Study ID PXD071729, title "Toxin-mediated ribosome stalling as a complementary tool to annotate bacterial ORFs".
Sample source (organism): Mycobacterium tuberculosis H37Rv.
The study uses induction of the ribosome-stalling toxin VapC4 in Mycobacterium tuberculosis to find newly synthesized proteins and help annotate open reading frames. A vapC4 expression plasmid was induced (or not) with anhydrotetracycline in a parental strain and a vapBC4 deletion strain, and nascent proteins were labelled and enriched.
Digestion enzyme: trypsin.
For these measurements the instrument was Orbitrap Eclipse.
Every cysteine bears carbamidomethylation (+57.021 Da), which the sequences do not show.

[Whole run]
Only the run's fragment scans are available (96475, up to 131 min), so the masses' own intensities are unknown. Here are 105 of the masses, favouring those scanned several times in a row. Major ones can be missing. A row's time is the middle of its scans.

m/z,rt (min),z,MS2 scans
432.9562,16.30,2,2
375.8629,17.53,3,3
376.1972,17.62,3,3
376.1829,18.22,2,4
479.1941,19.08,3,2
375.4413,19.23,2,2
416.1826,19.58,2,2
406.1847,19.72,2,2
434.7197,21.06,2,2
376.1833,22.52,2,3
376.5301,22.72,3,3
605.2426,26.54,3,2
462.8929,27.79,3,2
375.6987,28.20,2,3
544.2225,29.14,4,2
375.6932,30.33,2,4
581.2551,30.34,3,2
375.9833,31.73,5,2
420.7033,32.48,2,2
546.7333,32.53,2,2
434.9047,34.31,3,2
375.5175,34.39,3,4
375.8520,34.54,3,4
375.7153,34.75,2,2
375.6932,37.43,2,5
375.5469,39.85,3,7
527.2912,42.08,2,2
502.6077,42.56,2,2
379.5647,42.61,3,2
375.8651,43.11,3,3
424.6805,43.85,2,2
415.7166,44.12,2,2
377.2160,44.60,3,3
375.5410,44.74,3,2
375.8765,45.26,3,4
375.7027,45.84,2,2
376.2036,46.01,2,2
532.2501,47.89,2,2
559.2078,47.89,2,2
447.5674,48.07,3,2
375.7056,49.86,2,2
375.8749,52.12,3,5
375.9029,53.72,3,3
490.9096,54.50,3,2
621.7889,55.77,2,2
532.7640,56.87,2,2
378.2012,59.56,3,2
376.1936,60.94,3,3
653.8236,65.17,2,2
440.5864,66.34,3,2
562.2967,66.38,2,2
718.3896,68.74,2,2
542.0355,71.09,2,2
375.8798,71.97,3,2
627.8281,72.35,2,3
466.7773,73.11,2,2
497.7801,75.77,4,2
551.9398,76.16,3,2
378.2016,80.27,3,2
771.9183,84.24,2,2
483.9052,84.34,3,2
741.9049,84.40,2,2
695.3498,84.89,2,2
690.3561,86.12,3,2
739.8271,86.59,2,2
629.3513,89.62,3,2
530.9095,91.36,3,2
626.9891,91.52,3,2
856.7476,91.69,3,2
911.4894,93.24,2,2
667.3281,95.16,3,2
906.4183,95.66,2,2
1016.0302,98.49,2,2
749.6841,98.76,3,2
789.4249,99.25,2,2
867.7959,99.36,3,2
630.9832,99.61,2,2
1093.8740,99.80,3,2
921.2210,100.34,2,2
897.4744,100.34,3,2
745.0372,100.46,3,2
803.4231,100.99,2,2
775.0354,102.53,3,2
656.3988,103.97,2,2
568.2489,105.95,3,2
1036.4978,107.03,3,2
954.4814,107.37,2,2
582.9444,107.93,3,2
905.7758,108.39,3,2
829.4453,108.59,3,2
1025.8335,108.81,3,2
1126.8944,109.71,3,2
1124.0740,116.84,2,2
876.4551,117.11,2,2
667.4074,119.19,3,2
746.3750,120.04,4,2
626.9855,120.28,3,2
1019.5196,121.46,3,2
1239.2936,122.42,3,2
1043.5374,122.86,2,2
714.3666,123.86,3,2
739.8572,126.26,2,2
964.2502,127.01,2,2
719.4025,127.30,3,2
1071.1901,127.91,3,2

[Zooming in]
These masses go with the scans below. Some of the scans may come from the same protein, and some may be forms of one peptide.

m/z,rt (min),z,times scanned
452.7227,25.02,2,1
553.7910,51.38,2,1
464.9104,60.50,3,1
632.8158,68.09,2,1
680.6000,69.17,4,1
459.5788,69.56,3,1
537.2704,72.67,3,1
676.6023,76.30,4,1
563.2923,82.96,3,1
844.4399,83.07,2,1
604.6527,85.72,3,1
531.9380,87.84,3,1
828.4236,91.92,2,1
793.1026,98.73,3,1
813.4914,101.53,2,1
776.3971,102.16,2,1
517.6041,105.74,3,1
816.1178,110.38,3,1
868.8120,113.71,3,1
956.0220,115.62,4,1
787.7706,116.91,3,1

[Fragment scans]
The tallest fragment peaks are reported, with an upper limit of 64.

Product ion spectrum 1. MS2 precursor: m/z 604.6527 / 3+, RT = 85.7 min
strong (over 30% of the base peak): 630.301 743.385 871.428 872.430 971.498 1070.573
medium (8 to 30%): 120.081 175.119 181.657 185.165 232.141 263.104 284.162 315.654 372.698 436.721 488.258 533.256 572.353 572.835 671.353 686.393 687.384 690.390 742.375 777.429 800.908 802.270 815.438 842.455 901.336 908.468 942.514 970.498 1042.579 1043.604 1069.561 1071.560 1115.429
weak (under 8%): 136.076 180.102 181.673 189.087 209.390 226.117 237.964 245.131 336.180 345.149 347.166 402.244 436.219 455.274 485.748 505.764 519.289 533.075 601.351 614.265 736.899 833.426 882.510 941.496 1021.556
Ranked matches:
  RAVQTDAEVVLPWDGR | almost certain, 99%
Fragment annotation:
- y1+, 175.119
- y2+, 232.141
- y5++, 315.654
- b6++, 336.180
- y3+, 347.166
- b8++, 436.219
- b4+, 455.274
- b9++, 485.748
- y5+, 630.301
- b6+, 671.353
- y6+, 743.385
- y7+, 842.455
- b8+, 871.428
- b8+ isotope, 872.430
- b9+, 970.498
- b10+, 1069.561
- y9+, 1070.573

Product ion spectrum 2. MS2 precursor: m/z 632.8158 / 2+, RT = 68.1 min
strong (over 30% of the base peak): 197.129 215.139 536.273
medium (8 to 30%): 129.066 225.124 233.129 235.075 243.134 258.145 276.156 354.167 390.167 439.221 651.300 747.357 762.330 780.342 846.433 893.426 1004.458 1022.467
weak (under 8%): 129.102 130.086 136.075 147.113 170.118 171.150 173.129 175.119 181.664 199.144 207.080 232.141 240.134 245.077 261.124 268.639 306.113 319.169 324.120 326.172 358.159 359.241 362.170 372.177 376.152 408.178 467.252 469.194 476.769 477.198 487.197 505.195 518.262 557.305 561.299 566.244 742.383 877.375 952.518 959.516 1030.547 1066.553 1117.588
Ranked matches:
  M(ox)SALVDASDALR | highly likely, 90%
Fragment annotation:
- y1+, 175.119
- a2+, 207.080
- b2+, 235.075
- b3+, 306.113
- y3+, 359.241
- b5+, 518.262
- y5+, 561.299
- y7+, 747.357
- y8+, 846.433
- y9+, 959.516
- y10+, 1030.547
- y11+, 1117.588
Probable second peptide in the scan: EIELEDPYEK [z=2] - y1+ 147.113, b2+ 243.134, y2+ 276.156, b3+ 372.177, y3+ 439.221, y4+ 536.273, y5+ 651.300, y6+ 780.342, y7+ 893.426, y8+ 1022.467

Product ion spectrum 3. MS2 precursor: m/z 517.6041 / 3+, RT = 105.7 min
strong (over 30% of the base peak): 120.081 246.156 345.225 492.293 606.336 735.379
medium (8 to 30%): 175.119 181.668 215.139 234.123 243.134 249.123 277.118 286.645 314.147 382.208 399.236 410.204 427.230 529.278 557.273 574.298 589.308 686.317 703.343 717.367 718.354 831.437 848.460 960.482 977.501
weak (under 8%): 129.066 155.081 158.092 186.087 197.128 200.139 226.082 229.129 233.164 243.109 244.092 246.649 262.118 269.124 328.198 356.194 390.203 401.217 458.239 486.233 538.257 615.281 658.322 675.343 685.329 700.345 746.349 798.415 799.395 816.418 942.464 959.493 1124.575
Ranked matches:
  AGANLFELENFVAR | almost certain, 99%
Fragment annotation:
- Imm-F, 120.081
- b2+, 129.066
- y1-NH3+, 158.092
- y1+, 175.119
- int(AN), 186.087
- int(EL-CO), 215.139
- int(EN-H2O), 226.082
- y2-NH3+, 229.129
- int(NF-CO), 234.123
- int(GAN), 243.109
- int(EL), 243.134
- int(EN), 244.092
- y2+, 246.156
- y4++, 246.649
- int(FE-CO), 249.123
- int(NF), 262.118
- int(FE), 277.118
- b4+, 314.147
- y3-NH3+, 328.198
- y3+, 345.225
- int(GANL), 356.194
- int(LFE), 390.203
- a5+, 399.236
- b5-NH3+, 410.204
- b5+, 427.230
- y4+, 492.293
- b6-NH3+, 557.273
- b6+, 574.298
- y5-NH3+, 589.308
- y5+, 606.336
- a7+, 675.343
- b7-H2O+, 685.329
- b7-NH3+, 686.317
- b7+, 703.343
- y6-H2O+, 717.367
- y6-NH3+, 718.354
- y6+, 735.379
- b8-H2O+, 798.415
- b8-NH3+, 799.395
- b8+, 816.418
- y7-NH3+, 831.437
- y7+, 848.460
- y8-H2O+, 959.493
- y8-NH3+, 960.482
- y8+, 977.501
- y9+, 1124.575

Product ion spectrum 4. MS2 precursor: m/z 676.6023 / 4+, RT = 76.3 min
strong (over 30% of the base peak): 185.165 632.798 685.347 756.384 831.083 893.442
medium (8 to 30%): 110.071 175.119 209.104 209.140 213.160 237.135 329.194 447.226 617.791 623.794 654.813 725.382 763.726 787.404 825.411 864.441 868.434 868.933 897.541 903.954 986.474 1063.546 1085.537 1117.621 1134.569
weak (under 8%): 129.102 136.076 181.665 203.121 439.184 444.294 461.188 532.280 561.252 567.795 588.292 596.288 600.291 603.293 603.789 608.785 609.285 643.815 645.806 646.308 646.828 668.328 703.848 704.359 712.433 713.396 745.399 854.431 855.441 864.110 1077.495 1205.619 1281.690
Ranked matches:
  IVMADSRPLTNVNSAAGLHAPMQPGR | almost certain, 99%
Fragment annotation:
- Imm-H, 110.071
- y1+, 175.119
- a2+, 185.165
- int(HA), 209.104
- b2+, 213.160
- y3+, 329.194
- y8++, 447.226
- y10++, 532.280
- y11++, 567.795
- y5+, 588.292
- y13++, 646.828
- y6-NH3+, 668.328
- y6+, 685.347
- y14++, 703.848
- y21+++, 725.382
- y7+, 756.384
- y22+++, 763.726
- y23+++, 787.404
- y24+++, 831.083
- y25+++, 864.110
- y25+++ isotope, 864.441
- y8+, 893.442
- y10+, 1063.546
- y12+, 1205.619

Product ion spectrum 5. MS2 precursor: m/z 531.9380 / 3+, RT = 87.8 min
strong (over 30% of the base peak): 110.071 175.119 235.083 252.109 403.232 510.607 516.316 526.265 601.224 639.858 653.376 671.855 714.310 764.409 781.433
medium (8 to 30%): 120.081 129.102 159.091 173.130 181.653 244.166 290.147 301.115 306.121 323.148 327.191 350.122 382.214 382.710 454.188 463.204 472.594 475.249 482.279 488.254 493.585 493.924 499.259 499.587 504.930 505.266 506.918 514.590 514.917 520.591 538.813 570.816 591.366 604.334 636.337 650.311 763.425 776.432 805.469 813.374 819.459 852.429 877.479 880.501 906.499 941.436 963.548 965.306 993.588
Ranked matches:
  NHAMM(ox)LVQHLLDR | almost certain, 98%
Fragment annotation:
- Imm-H, 110.071
- y1+, 175.119
- b2-NH3+, 235.083
- b2+, 252.109
- y2+, 290.147
- b5++, 301.115
- b3-NH3+, 306.121
- b3+, 323.148
- y5++, 327.191
- int(AMM(ox)), 350.122
- y6-H2O++, 382.214
- y6-NH3++, 382.710
- y3+, 403.232
- b4+, 454.188
- int(AMM(ox)L), 463.204
- int(M(ox)LVQ), 488.254
- y12+++, 493.924
- parent-CH4SO+++, 510.607
- y4+, 516.316
- parent-NH3+++, 526.265
- y9-CH4SO++, 538.813
- y9++, 570.816
- b5+, 601.224
- y10-CH4SO++, 604.334
- y10++, 636.337
- y11-CH4SO++, 639.858
- b6-CH4SO+, 650.311
- y5+, 653.376
- y11++, 671.855
- b6+, 714.310
- y6-H2O+, 763.425
- y6-NH3+, 764.409
- y6+, 781.433
- b7+, 813.374
- y7+, 880.501
- b8+, 941.436
- y8+, 993.588

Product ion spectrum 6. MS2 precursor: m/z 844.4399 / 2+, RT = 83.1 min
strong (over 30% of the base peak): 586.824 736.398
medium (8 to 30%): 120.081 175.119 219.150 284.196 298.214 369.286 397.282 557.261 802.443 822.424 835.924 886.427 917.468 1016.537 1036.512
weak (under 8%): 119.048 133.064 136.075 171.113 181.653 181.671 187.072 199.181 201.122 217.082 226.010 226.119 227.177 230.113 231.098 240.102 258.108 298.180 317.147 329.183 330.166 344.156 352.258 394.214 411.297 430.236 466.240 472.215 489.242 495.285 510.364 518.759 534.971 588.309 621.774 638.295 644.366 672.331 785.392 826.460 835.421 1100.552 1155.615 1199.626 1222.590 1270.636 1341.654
Ranked matches:
  TDLADRVDTLVGAGER | highly likely, 90%
Fragment annotation:
- y1+, 175.119
- int(AD), 187.072
- b2+, 217.082
- int(AGE), 258.108
- b3+, 330.166
- y3-NH3+, 344.156
- y5-NH3+, 472.215
- y5+, 489.242
- y11++, 586.824
- y6+, 588.309
- b6+, 672.331
- y14++, 736.398
- y15-NH3++, 785.392
- y8+, 802.443
- parent-H2O++, 835.421
- parent-NH3++, 835.924
- b8+, 886.427
- y9+, 917.468
- y10+, 1016.537
- b10+, 1100.552
- y11-NH3+, 1155.615
- b11+, 1199.626
- y12-NH3+, 1270.636

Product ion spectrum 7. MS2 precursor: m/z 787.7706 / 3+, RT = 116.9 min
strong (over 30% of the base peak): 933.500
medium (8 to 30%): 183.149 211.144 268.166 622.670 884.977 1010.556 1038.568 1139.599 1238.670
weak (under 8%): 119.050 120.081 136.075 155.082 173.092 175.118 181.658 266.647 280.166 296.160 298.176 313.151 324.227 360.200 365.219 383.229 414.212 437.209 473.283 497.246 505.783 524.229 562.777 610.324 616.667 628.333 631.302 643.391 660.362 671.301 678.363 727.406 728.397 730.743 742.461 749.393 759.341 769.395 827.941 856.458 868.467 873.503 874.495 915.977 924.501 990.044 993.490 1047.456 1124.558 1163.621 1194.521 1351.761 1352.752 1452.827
Ranked matches:
  ATLPLPGGTTTLVEHMVGILGQR | almost certain, 99%
Fragment annotation:
- b2-H2O+, 155.082
- b2+, 173.092
- y1+, 175.118
- int(LP-CO), 183.149
- int(LP), 211.144
- b3-H2O+, 268.166
- int(PGGT), 313.151
- int(LPL), 324.227
- y3+, 360.200
- b4-H2O+, 365.219
- b4+, 383.229
- y4+, 473.283
- y9++, 505.783
- y6+, 643.391
- y7+, 742.461
- y16++, 856.458
- y8+, 873.503
- y17++, 884.977
- y18-H2O++, 924.501
- y18++, 933.500
- y19++, 990.044
- b11+, 1010.556
- y20++, 1038.568
- y10+, 1139.599
- y11+, 1238.670
- b14+, 1351.761

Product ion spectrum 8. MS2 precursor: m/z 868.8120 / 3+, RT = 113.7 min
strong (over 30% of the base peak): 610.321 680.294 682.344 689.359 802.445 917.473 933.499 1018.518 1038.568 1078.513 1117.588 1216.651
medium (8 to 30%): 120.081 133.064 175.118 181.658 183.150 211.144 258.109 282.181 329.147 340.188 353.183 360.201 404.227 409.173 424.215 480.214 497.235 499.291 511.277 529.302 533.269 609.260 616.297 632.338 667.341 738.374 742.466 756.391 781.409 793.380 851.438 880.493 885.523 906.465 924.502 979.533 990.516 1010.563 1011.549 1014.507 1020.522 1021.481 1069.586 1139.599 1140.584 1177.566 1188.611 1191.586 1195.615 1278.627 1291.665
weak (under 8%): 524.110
Against scan 7, this peptide measures about 243.12 Da heavier. The peaks in common include that scan's y1+, y3+, y7+, y10+, y18++ and y20++.
Ranked matches:
  DKATLPLPGGTTTLVEHMVGILGQR | highly likely, 90%
Fragment annotation:
- y1+, 175.118
- y3+, 360.201
- b5+, 529.302
- y7+, 742.466
- y18-H2O++, 924.502
- y18++, 933.499
- y9+, 1010.563
- y20++, 1038.568
- y10+, 1139.599
Probable second peptide in the scan: VNDPALPELAGVDVVVTDLGVEQTR [z=3] - b3+ 329.147, y3+ 404.227, b5+ 497.235, y4+ 533.269, b6+ 610.321, y5+ 632.338, y6+ 689.359, y7+ 802.445, y8+ 917.473, y9+ 1018.518, y10+ 1117.588, y11+ 1216.651, b13+ 1291.665

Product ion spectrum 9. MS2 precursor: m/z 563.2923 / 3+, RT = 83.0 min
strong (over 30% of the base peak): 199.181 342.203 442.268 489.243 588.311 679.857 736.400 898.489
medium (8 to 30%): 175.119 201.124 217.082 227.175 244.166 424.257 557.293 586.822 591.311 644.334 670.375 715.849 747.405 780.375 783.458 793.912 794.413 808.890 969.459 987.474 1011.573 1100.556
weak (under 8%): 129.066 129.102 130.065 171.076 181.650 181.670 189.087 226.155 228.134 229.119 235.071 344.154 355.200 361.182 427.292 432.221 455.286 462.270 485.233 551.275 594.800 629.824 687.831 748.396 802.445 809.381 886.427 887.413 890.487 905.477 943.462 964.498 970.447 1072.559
Same neutral mass as scan 6, in a different charge state and at about the same time. Shared peaks include scan 6's b8+, b10+, y1+, y5+, y6+, y8+, y11++ and y14++.
Ranked matches:
  TDLADRVDTLVGAGER | almost certain, 99%
Fragment annotation:
- y1+, 175.119
- a2+, 189.087
- b2+, 217.082
- int(VGA), 228.134
- y3-NH3+, 344.154
- y3+, 361.182
- y4+, 432.221
- b9-H2O++, 485.233
- y5+, 489.243
- parent-H2O+++, 557.293
- y11++, 586.822
- y6+, 588.311
- b11-H2O++, 591.311
- y12++, 644.334
- y13++, 679.857
- y14++, 736.400
- y15++, 793.912
- y15++ isotope, 794.413
- y8+, 802.445
- b8+, 886.427
- b9-H2O+, 969.459
- b9-NH3+, 970.447
- b9+, 987.474
- a10+, 1072.559
- b10+, 1100.556

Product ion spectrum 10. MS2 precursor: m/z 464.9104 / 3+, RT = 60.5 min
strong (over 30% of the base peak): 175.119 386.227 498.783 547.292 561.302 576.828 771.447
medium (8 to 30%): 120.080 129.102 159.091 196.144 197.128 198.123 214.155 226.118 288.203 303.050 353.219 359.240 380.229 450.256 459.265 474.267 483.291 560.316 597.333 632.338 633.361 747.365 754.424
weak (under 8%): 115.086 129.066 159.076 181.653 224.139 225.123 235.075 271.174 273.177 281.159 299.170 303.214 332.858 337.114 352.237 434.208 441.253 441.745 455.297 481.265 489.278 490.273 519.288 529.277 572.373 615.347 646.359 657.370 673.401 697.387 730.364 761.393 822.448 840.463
Against scan 2, this peptide measures about 128.09 Da heavier. Shared peaks include scan 2's y1+, y3+, y5+ and y7+. Shifted by that mass: scan 2's b3+ to 434.208 (b4+ here), b5+ to 646.359 (b6+ here).
Ranked matches:
  KM(ox)SALVDASDALR | almost certain, 99%
Fragment annotation:
- y1+, 175.119
- y2-NH3+, 271.174
- y2+, 288.203
- b3-CH4SO+, 299.170
- y3+, 359.240
- b4+, 434.208
- y4+, 474.267
- b5-CH4SO+, 483.291
- b5-H2O+, 529.277
- b5+, 547.292
- y5+, 561.302
- y6+, 632.338
- b6+, 646.359
- b7-CH4SO+, 697.387
- y7+, 747.365
- b7+, 761.393

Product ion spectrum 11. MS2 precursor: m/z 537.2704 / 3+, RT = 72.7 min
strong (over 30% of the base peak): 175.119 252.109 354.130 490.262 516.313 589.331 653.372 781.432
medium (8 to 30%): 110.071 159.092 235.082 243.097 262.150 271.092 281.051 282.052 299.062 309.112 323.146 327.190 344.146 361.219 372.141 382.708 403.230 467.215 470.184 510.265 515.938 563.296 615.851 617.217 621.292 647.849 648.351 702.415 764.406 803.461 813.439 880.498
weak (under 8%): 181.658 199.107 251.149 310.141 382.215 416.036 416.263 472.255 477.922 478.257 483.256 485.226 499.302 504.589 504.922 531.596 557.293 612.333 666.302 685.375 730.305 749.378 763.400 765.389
Relative to scan 5, the neutral mass is about 16.00 Da heavier. Shared peaks include scan 5's b3+, y1+, y3+, y4+, y5+, y5++, y6+ and y7+. Moved by the same mass, divided by the ion's charge: scan 5's b4+ to 470.184, b5+ to 617.217, b5++ to 309.112, b6+ to 730.305.
Ranked matches:
  NHAM(ox)M(ox)LVQHLLDR | almost certain, 99%
Fragment annotation:
- Imm-H, 110.071
- y1+, 175.119
- b2-NH3+, 235.082
- b2+, 252.109
- b5++, 309.112
- b3+, 323.146
- y5++, 327.190
- y6-H2O++, 382.215
- y6-NH3++, 382.708
- y3+, 403.230
- b4+, 470.184
- parent-CH4SO+++, 515.938
- y4+, 516.313
- parent-NH3+++, 531.596
- b5+, 617.217
- y5+, 653.372
- b6-CH4SO+, 666.302
- b6+, 730.305
- y6-NH3+, 764.406
- y6+, 781.432
- y7+, 880.498

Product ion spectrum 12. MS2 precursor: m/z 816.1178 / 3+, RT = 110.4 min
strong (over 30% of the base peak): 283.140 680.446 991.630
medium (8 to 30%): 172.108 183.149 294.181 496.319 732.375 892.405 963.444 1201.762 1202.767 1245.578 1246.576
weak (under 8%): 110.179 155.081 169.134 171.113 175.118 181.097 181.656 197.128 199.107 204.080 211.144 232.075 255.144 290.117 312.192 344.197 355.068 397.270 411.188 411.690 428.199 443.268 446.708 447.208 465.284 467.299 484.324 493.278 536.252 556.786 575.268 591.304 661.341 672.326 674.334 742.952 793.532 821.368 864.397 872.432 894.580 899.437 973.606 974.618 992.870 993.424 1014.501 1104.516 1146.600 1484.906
Ranked matches:
  CAPVFVM(ox)AAPGQPLPTLPVPVLR | almost certain, 99%
Fragment annotation:
- int(PG), 155.081
- int(PV-CO), 169.134
- int(PT-CO), 171.113
- y1+, 175.118
- int(PT-H2O), 181.097
- int(PL-CO), 183.149
- int(PV), 197.128
- int(PT), 199.107
- a2+, 204.080
- int(PL), 211.144
- b2+, 232.075
- int(PGQ), 283.140
- int(M(ox)AA), 290.117
- int(PVP), 294.181
- int(LPT), 312.192
- int(PVF), 344.197
- y7++, 397.270
- b4+, 428.199
- int(PVFV), 443.268
- y4-NH3+, 467.299
- y4+, 484.324
- int(PGQPL), 493.278
- y9++, 496.319
- b5+, 575.268
- int(PVFVM(ox)A), 661.341
- b6+, 674.334
- y6+, 680.446
- y7+, 793.532
- b7+, 821.368
- b8+, 892.405
- y8+, 894.580
- b9+, 963.444
- y9+, 991.630
- y11+, 1201.762
- y11+ isotope, 1202.767
- b12+, 1245.578
- b12+ isotope, 1246.576

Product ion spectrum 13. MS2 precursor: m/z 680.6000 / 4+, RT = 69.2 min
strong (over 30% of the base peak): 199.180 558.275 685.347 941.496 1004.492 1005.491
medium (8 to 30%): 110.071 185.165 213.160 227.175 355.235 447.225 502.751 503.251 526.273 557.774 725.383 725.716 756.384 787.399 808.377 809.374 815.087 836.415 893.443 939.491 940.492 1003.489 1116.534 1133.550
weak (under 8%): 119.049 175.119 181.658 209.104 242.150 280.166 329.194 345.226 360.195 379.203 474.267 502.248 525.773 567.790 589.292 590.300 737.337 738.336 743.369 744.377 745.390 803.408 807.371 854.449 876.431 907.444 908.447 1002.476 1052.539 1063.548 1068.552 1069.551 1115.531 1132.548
Compared with scan 4, this peptide measures about 15.99 Da heavier. The peaks in common include that scan's y3+, y6+, y7+, y8+, y8++, y10+, y21+++ and y23+++. Moved by the same mass, divided by the ion's charge: that scan's y24+++ to 836.415.
Ranked matches:
  IVM(ox)ADSRPLTNVNSAAGLHAPMQPGR | highly likely, 90%
Fragment annotation:
- Imm-H, 110.071
- y1+, 175.119
- a2+, 185.165
- b2+, 213.160
- int(AGL), 242.150
- y3+, 329.194
- b3+, 360.195
- y8++, 447.225
- y6+, 685.347
- y21+++, 725.383
- y21+++ isotope, 725.716
- y15-H2O++, 744.377
- y7+, 756.384
- y23+++, 787.399
- y24+++, 836.415
- y8+, 893.443
- y10+, 1063.548
Probable second peptide in the scan: LIQPVAM(ox)DEGLR [z=2] - b2+ 227.175, y3+ 345.226, b3+ 355.235, y4+ 474.267, y5+ 589.292, y7+ 807.371, y9+ 1003.489

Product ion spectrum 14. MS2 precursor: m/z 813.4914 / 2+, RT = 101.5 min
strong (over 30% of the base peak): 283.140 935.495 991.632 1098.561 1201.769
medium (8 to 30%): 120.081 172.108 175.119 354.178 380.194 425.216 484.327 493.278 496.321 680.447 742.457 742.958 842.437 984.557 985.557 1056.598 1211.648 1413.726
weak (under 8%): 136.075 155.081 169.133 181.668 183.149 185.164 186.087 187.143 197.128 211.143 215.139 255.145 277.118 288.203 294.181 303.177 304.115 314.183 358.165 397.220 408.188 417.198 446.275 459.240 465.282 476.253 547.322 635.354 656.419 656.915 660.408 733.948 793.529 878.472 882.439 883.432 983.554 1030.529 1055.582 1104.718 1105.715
Compared with scan 12, the neutral mass is about 820.36 Da lighter. The peaks in common include scan 12's y1+, y4+, y6+, y7+, y9+, y9++ and y11+. Moved by the same mass: scan 12's b12+ to 425.216 (b5+ here).
Ranked matches:
  AAPGQPLPTLPVPVLR | almost certain, 99%
Fragment annotation:
- int(PG), 155.081
- int(PV-CO), 169.133
- y1+, 175.119
- int(PL-CO), 183.149
- int(GQ), 186.087
- int(TL-CO), 187.143
- int(PV), 197.128
- int(PL), 211.143
- int(TL), 215.139
- int(PGQ), 283.140
- y2+, 288.203
- int(PVP), 294.181
- int(APGQ), 354.178
- int(PGQP), 380.194
- a5+, 397.220
- b5-NH3+, 408.188
- b5+, 425.216
- y4+, 484.327
- int(PGQPL), 493.278
- y9++, 496.321
- b7+, 635.354
- y12-H2O++, 656.419
- y12-H2O++ isotope, 656.915
- y6+, 680.447
- y14-NH3++, 733.948
- y14++, 742.457
- y14++ isotope, 742.958
- y7+, 793.529
- y9+, 991.632
- y10+, 1104.718
- y11+, 1201.769

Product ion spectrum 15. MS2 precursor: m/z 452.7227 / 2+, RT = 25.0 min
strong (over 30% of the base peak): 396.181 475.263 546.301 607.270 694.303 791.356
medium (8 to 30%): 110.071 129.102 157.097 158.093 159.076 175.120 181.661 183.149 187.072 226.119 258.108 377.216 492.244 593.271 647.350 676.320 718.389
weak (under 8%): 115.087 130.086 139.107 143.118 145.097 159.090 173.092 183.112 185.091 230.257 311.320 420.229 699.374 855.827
Ranked matches:
  LPSDDTTR | almost certain, 99%
Fragment annotation:
- int(PS-CO), 157.097
- y1-NH3+, 158.093
- y1+, 175.120
- a2+, 183.149
- int(PS), 185.091
- y3+, 377.216
- y7++, 396.181
- y4+, 492.244
- y5+, 607.270
- y6+, 694.303
- y7+, 791.356

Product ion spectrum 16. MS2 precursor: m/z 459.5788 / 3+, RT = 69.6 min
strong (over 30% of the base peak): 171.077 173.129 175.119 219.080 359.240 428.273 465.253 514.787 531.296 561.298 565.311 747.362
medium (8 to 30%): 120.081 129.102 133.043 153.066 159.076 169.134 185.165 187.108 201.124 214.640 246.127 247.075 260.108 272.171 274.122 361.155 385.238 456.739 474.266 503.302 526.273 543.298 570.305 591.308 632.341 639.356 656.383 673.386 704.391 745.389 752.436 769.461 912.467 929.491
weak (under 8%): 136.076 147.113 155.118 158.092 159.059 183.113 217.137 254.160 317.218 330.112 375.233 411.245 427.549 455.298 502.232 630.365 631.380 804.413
Against scan 10, the neutral mass is about 15.99 Da lighter. Recurring here: that scan's y1+, y3+, y4+, y5+, y6+ and y7+. Moved by the same mass: scan 10's b5+ to 531.296, b6+ to 630.365, b7+ to 745.389.
Ranked matches:
  KMSALVDASDALR | almost certain, 99%
Fragment annotation:
- y1-NH3+, 158.092
- y1+, 175.119
- y3+, 359.240
- y4+, 474.266
- a5+, 503.302
- b5+, 531.296
- y5+, 561.298
- b6+, 630.365
- y6+, 632.341
- b7+, 745.389
- y7+, 747.362

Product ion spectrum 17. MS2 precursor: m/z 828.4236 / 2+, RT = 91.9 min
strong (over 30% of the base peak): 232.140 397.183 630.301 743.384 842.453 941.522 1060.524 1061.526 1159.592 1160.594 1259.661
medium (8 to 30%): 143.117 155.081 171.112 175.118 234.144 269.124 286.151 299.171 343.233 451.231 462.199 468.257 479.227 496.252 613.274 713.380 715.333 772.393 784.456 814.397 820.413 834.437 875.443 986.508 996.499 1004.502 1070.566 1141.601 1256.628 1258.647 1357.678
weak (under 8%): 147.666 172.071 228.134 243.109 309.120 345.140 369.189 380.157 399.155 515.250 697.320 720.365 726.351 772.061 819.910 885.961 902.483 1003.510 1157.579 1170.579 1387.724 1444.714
Against scan 1, the neutral mass is about 156.10 Da lighter. Recurring here: that scan's y1+, y2+, y5+, y6+, y7+ and y9+. Shifted by that mass: scan 1's b4+ to 299.171 (b3+ here), b6+ to 515.250 (b5+ here), b8+ to 715.333 (b7+ here), b9+ to 814.397 (b8+ here).
Ranked matches:
  AVQTDAEVVLPWDGR | almost certain, 99%
Fragment annotation:
- a2+, 143.117
- b2+, 171.112
- y1+, 175.118
- int(VQ), 228.134
- y2+, 232.140
- b3+, 299.171
- int(QTD), 345.140
- b5+, 515.250
- y5-NH3+, 613.274
- y5+, 630.301
- b7-H2O+, 697.320
- b7+, 715.333
- y6-NH3+, 726.351
- y6+, 743.384
- b8+, 814.397
- parent-NH3++, 819.910
- parent-NH3++ isotope, 820.413
- y7+, 842.453
- y8+, 941.522
- y9+, 1070.566
- y10+, 1141.601
- y11+, 1256.628
- y12+, 1357.678

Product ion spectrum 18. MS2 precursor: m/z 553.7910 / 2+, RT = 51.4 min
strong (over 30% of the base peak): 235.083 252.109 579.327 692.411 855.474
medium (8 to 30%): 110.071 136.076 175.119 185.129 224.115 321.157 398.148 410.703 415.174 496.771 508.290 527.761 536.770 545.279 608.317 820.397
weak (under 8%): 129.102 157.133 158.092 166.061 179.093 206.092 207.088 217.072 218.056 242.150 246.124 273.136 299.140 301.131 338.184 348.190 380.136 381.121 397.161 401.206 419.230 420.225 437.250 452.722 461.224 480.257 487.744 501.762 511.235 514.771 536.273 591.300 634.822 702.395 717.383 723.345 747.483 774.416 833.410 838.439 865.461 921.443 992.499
Ranked matches:
  NHYLAAVYR | almost certain, 99%
Fragment annotation:
- Imm-H, 110.071
- Imm-Y, 136.076
- y1-NH3+, 158.092
- y1+, 175.119
- a2+, 224.115
- b2-NH3+, 235.083
- int(AAV), 242.150
- b2+, 252.109
- int(HY-CO), 273.136
- int(HY), 301.131
- y2-NH3+, 321.157
- y2+, 338.184
- int(YLA), 348.190
- b3-H2O+, 397.161
- b3-NH3+, 398.148
- b3+, 415.174
- int(YLAA), 419.230
- y3-NH3+, 420.225
- y3+, 437.250
- y8++, 496.771
- y4+, 508.290
- b4-NH3+, 511.235
- parent-NH3++, 545.279
- y5+, 579.327
- y6+, 692.411
- y7+, 855.474
Probable second peptide in the scan: LATPDQGFTR [z=2] - b2+ 185.129, y4+ 480.257, y5+ 608.317, y6+ 723.345, y7+ 820.397, y8+ 921.443

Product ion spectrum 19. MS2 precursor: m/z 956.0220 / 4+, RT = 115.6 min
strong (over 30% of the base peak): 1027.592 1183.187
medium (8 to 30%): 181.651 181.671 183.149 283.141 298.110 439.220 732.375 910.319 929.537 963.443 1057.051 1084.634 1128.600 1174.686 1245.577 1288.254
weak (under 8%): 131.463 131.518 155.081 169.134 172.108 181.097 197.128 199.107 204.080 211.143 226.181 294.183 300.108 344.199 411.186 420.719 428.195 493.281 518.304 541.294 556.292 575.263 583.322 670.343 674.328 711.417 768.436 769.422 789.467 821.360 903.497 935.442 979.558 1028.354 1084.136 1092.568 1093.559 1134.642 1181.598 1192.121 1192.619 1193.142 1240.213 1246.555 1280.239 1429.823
Ranked matches:
  CAPVFVM(ox)AAPGQPLPTLPVPVLRDELPGLGPLPATGR selected as M+1 | highly likely, 85%
Fragment annotation:
- int(PG), 155.081
- int(PV-CO), 169.134
- int(PT-H2O), 181.097
- int(PL-CO), 183.149
- int(PV), 197.128
- int(PT), 199.107
- a2+, 204.080
- int(PL), 211.143
- int(PGQ), 283.141
- int(PVP), 294.183
- int(PVF), 344.199
- b4+, 428.195
- y11++, 518.304
- b5+, 575.263
- b6+, 674.328
- y7+, 711.417
- y8+, 768.436
- b7+, 821.360
- y18++, 929.537
- b9+, 963.443
- y20++, 1027.592
- y21++, 1084.136
- y21++ isotope, 1084.634
- y22++, 1134.642
- y23-NH3++, 1174.686
- y23++, 1183.187
- b12+, 1245.577
- y25++, 1288.254

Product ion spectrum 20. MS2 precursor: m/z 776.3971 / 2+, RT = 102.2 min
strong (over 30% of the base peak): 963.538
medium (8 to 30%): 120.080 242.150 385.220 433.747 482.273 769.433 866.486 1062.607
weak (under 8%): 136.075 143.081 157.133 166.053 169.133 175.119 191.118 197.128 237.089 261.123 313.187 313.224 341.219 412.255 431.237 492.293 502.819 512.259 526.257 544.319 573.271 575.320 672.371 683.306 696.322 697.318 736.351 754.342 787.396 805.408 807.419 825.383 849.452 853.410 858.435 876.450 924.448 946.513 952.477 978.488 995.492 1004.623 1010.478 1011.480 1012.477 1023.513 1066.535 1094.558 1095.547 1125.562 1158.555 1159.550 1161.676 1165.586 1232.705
Compared with scan 3, the neutral mass is about 0.99 Da heavier. Shared peaks include that scan's y1+ and y4+. Moved by the same mass: scan 3's y6+ to 736.351, y7+ to 849.452, y8+ to 978.488, y9+ to 1125.562.
Ranked matches:
  AGANLFELEN(deam)FVAR | about even, 60%
Fragment annotation:
- Imm-F, 120.080
- y1+, 175.119
- y4+, 492.293
- y6+, 736.351
- y7+, 849.452
- y8+, 978.488
- y9+, 1125.562

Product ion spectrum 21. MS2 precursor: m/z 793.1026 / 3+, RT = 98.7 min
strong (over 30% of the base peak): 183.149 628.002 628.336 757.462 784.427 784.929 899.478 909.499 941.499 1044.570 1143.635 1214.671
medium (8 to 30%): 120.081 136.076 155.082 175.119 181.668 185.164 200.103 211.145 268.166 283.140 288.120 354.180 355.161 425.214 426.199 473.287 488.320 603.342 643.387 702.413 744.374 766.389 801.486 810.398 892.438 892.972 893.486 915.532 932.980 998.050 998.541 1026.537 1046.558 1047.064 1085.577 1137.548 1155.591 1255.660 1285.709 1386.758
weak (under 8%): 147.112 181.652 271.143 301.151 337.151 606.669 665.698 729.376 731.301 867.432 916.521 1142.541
Relative to scan 7, this peptide measures about 16.00 Da heavier. Recurring here: that scan's y1+, y4+ and y6+. Moved by the same mass, divided by the ion's charge: that scan's y10+ to 1155.591, y17++ to 892.972, y18++ to 941.499, y19++ to 998.050, y20++ to 1046.558.
Ranked matches:
  ATLPLPGGTTTLVEHM(ox)VGILGQR | highly likely, 90%
Fragment annotation:
- b2-H2O+, 155.082
- y1+, 175.119
- b3-H2O+, 268.166
- y4+, 473.287
- y6+, 643.387
- y17++, 892.972
- b10+, 909.499
- y18-NH3++, 932.980
- y18++, 941.499
- y19++, 998.050
- y9+, 1026.537
- y20++, 1046.558
- y10+, 1155.591
Probable second peptide in the scan: QATAAVENVVDTIVR [z=2] - b2+ 200.103, b3+ 301.151, y4+ 488.320, y5+ 603.342, y6+ 702.413, y7+ 801.486, y9+ 1044.570, y10+ 1143.635, y11+ 1214.671, y12+ 1285.709, y13+ 1386.758

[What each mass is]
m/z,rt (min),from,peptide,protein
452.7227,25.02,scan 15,LPSDDTTR,Rv3090
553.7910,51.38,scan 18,NHYLAAVYR,mobA
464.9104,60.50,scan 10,KM(ox)SALVDASDALR,mobA
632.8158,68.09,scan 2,M(ox)SALVDASDALR,mobA
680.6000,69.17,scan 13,IVM(ox)ADSRPLTNVNSAAGLHAPMQPGR,mobA
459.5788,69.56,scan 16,KMSALVDASDALR,mobA
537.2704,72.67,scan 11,NHAM(ox)M(ox)LVQHLLDR,bfrB
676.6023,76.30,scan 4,IVMADSRPLTNVNSAAGLHAPMQPGR,mobA
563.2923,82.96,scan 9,TDLADRVDTLVGAGER,mobA
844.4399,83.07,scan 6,TDLADRVDTLVGAGER,mobA
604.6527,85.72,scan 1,RAVQTDAEVVLPWDGR,mobA
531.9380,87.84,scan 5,NHAMM(ox)LVQHLLDR,bfrB
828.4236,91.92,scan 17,AVQTDAEVVLPWDGR,mobA
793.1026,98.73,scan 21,ATLPLPGGTTTLVEHM(ox)VGILGQR,mobA
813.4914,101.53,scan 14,AAPGQPLPTLPVPVLR,mobA
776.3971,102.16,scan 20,AGANLFELEN(deam)FVAR (uncertain),"bfrB, if the peptide is right"
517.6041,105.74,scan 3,AGANLFELENFVAR,bfrB
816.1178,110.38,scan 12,CAPVFVM(ox)AAPGQPLPTLPVPVLR,mobA
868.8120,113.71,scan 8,DKATLPLPGGTTTLVEHMVGILGQR,mobA
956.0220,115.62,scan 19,CAPVFVM(ox)AAPGQPLPTLPVPVLRDELPGLGPLPATGR selected as M+1,mobA
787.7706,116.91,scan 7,ATLPLPGGTTTLVEHMVGILGQR,mobA

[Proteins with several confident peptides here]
- Scans 1, 2, 4, 6, 7, 8, 9, 10, 12, 13, 14, 16, 17, 18, 19 and 21: 12 peptides of Probable molybdenum cofactor guanylyltransferase (mobA, P9WJQ9). These scans cover residues 27-88 and 122-201 of its 201 residues.
- Scans 3, 5 and 11: 2 peptides of Bacterioferritin BfrB (bfrB, P9WNE5). These scans cover residues 57-69 and 149-162 of its 181 residues. Scan 20 may belong here too.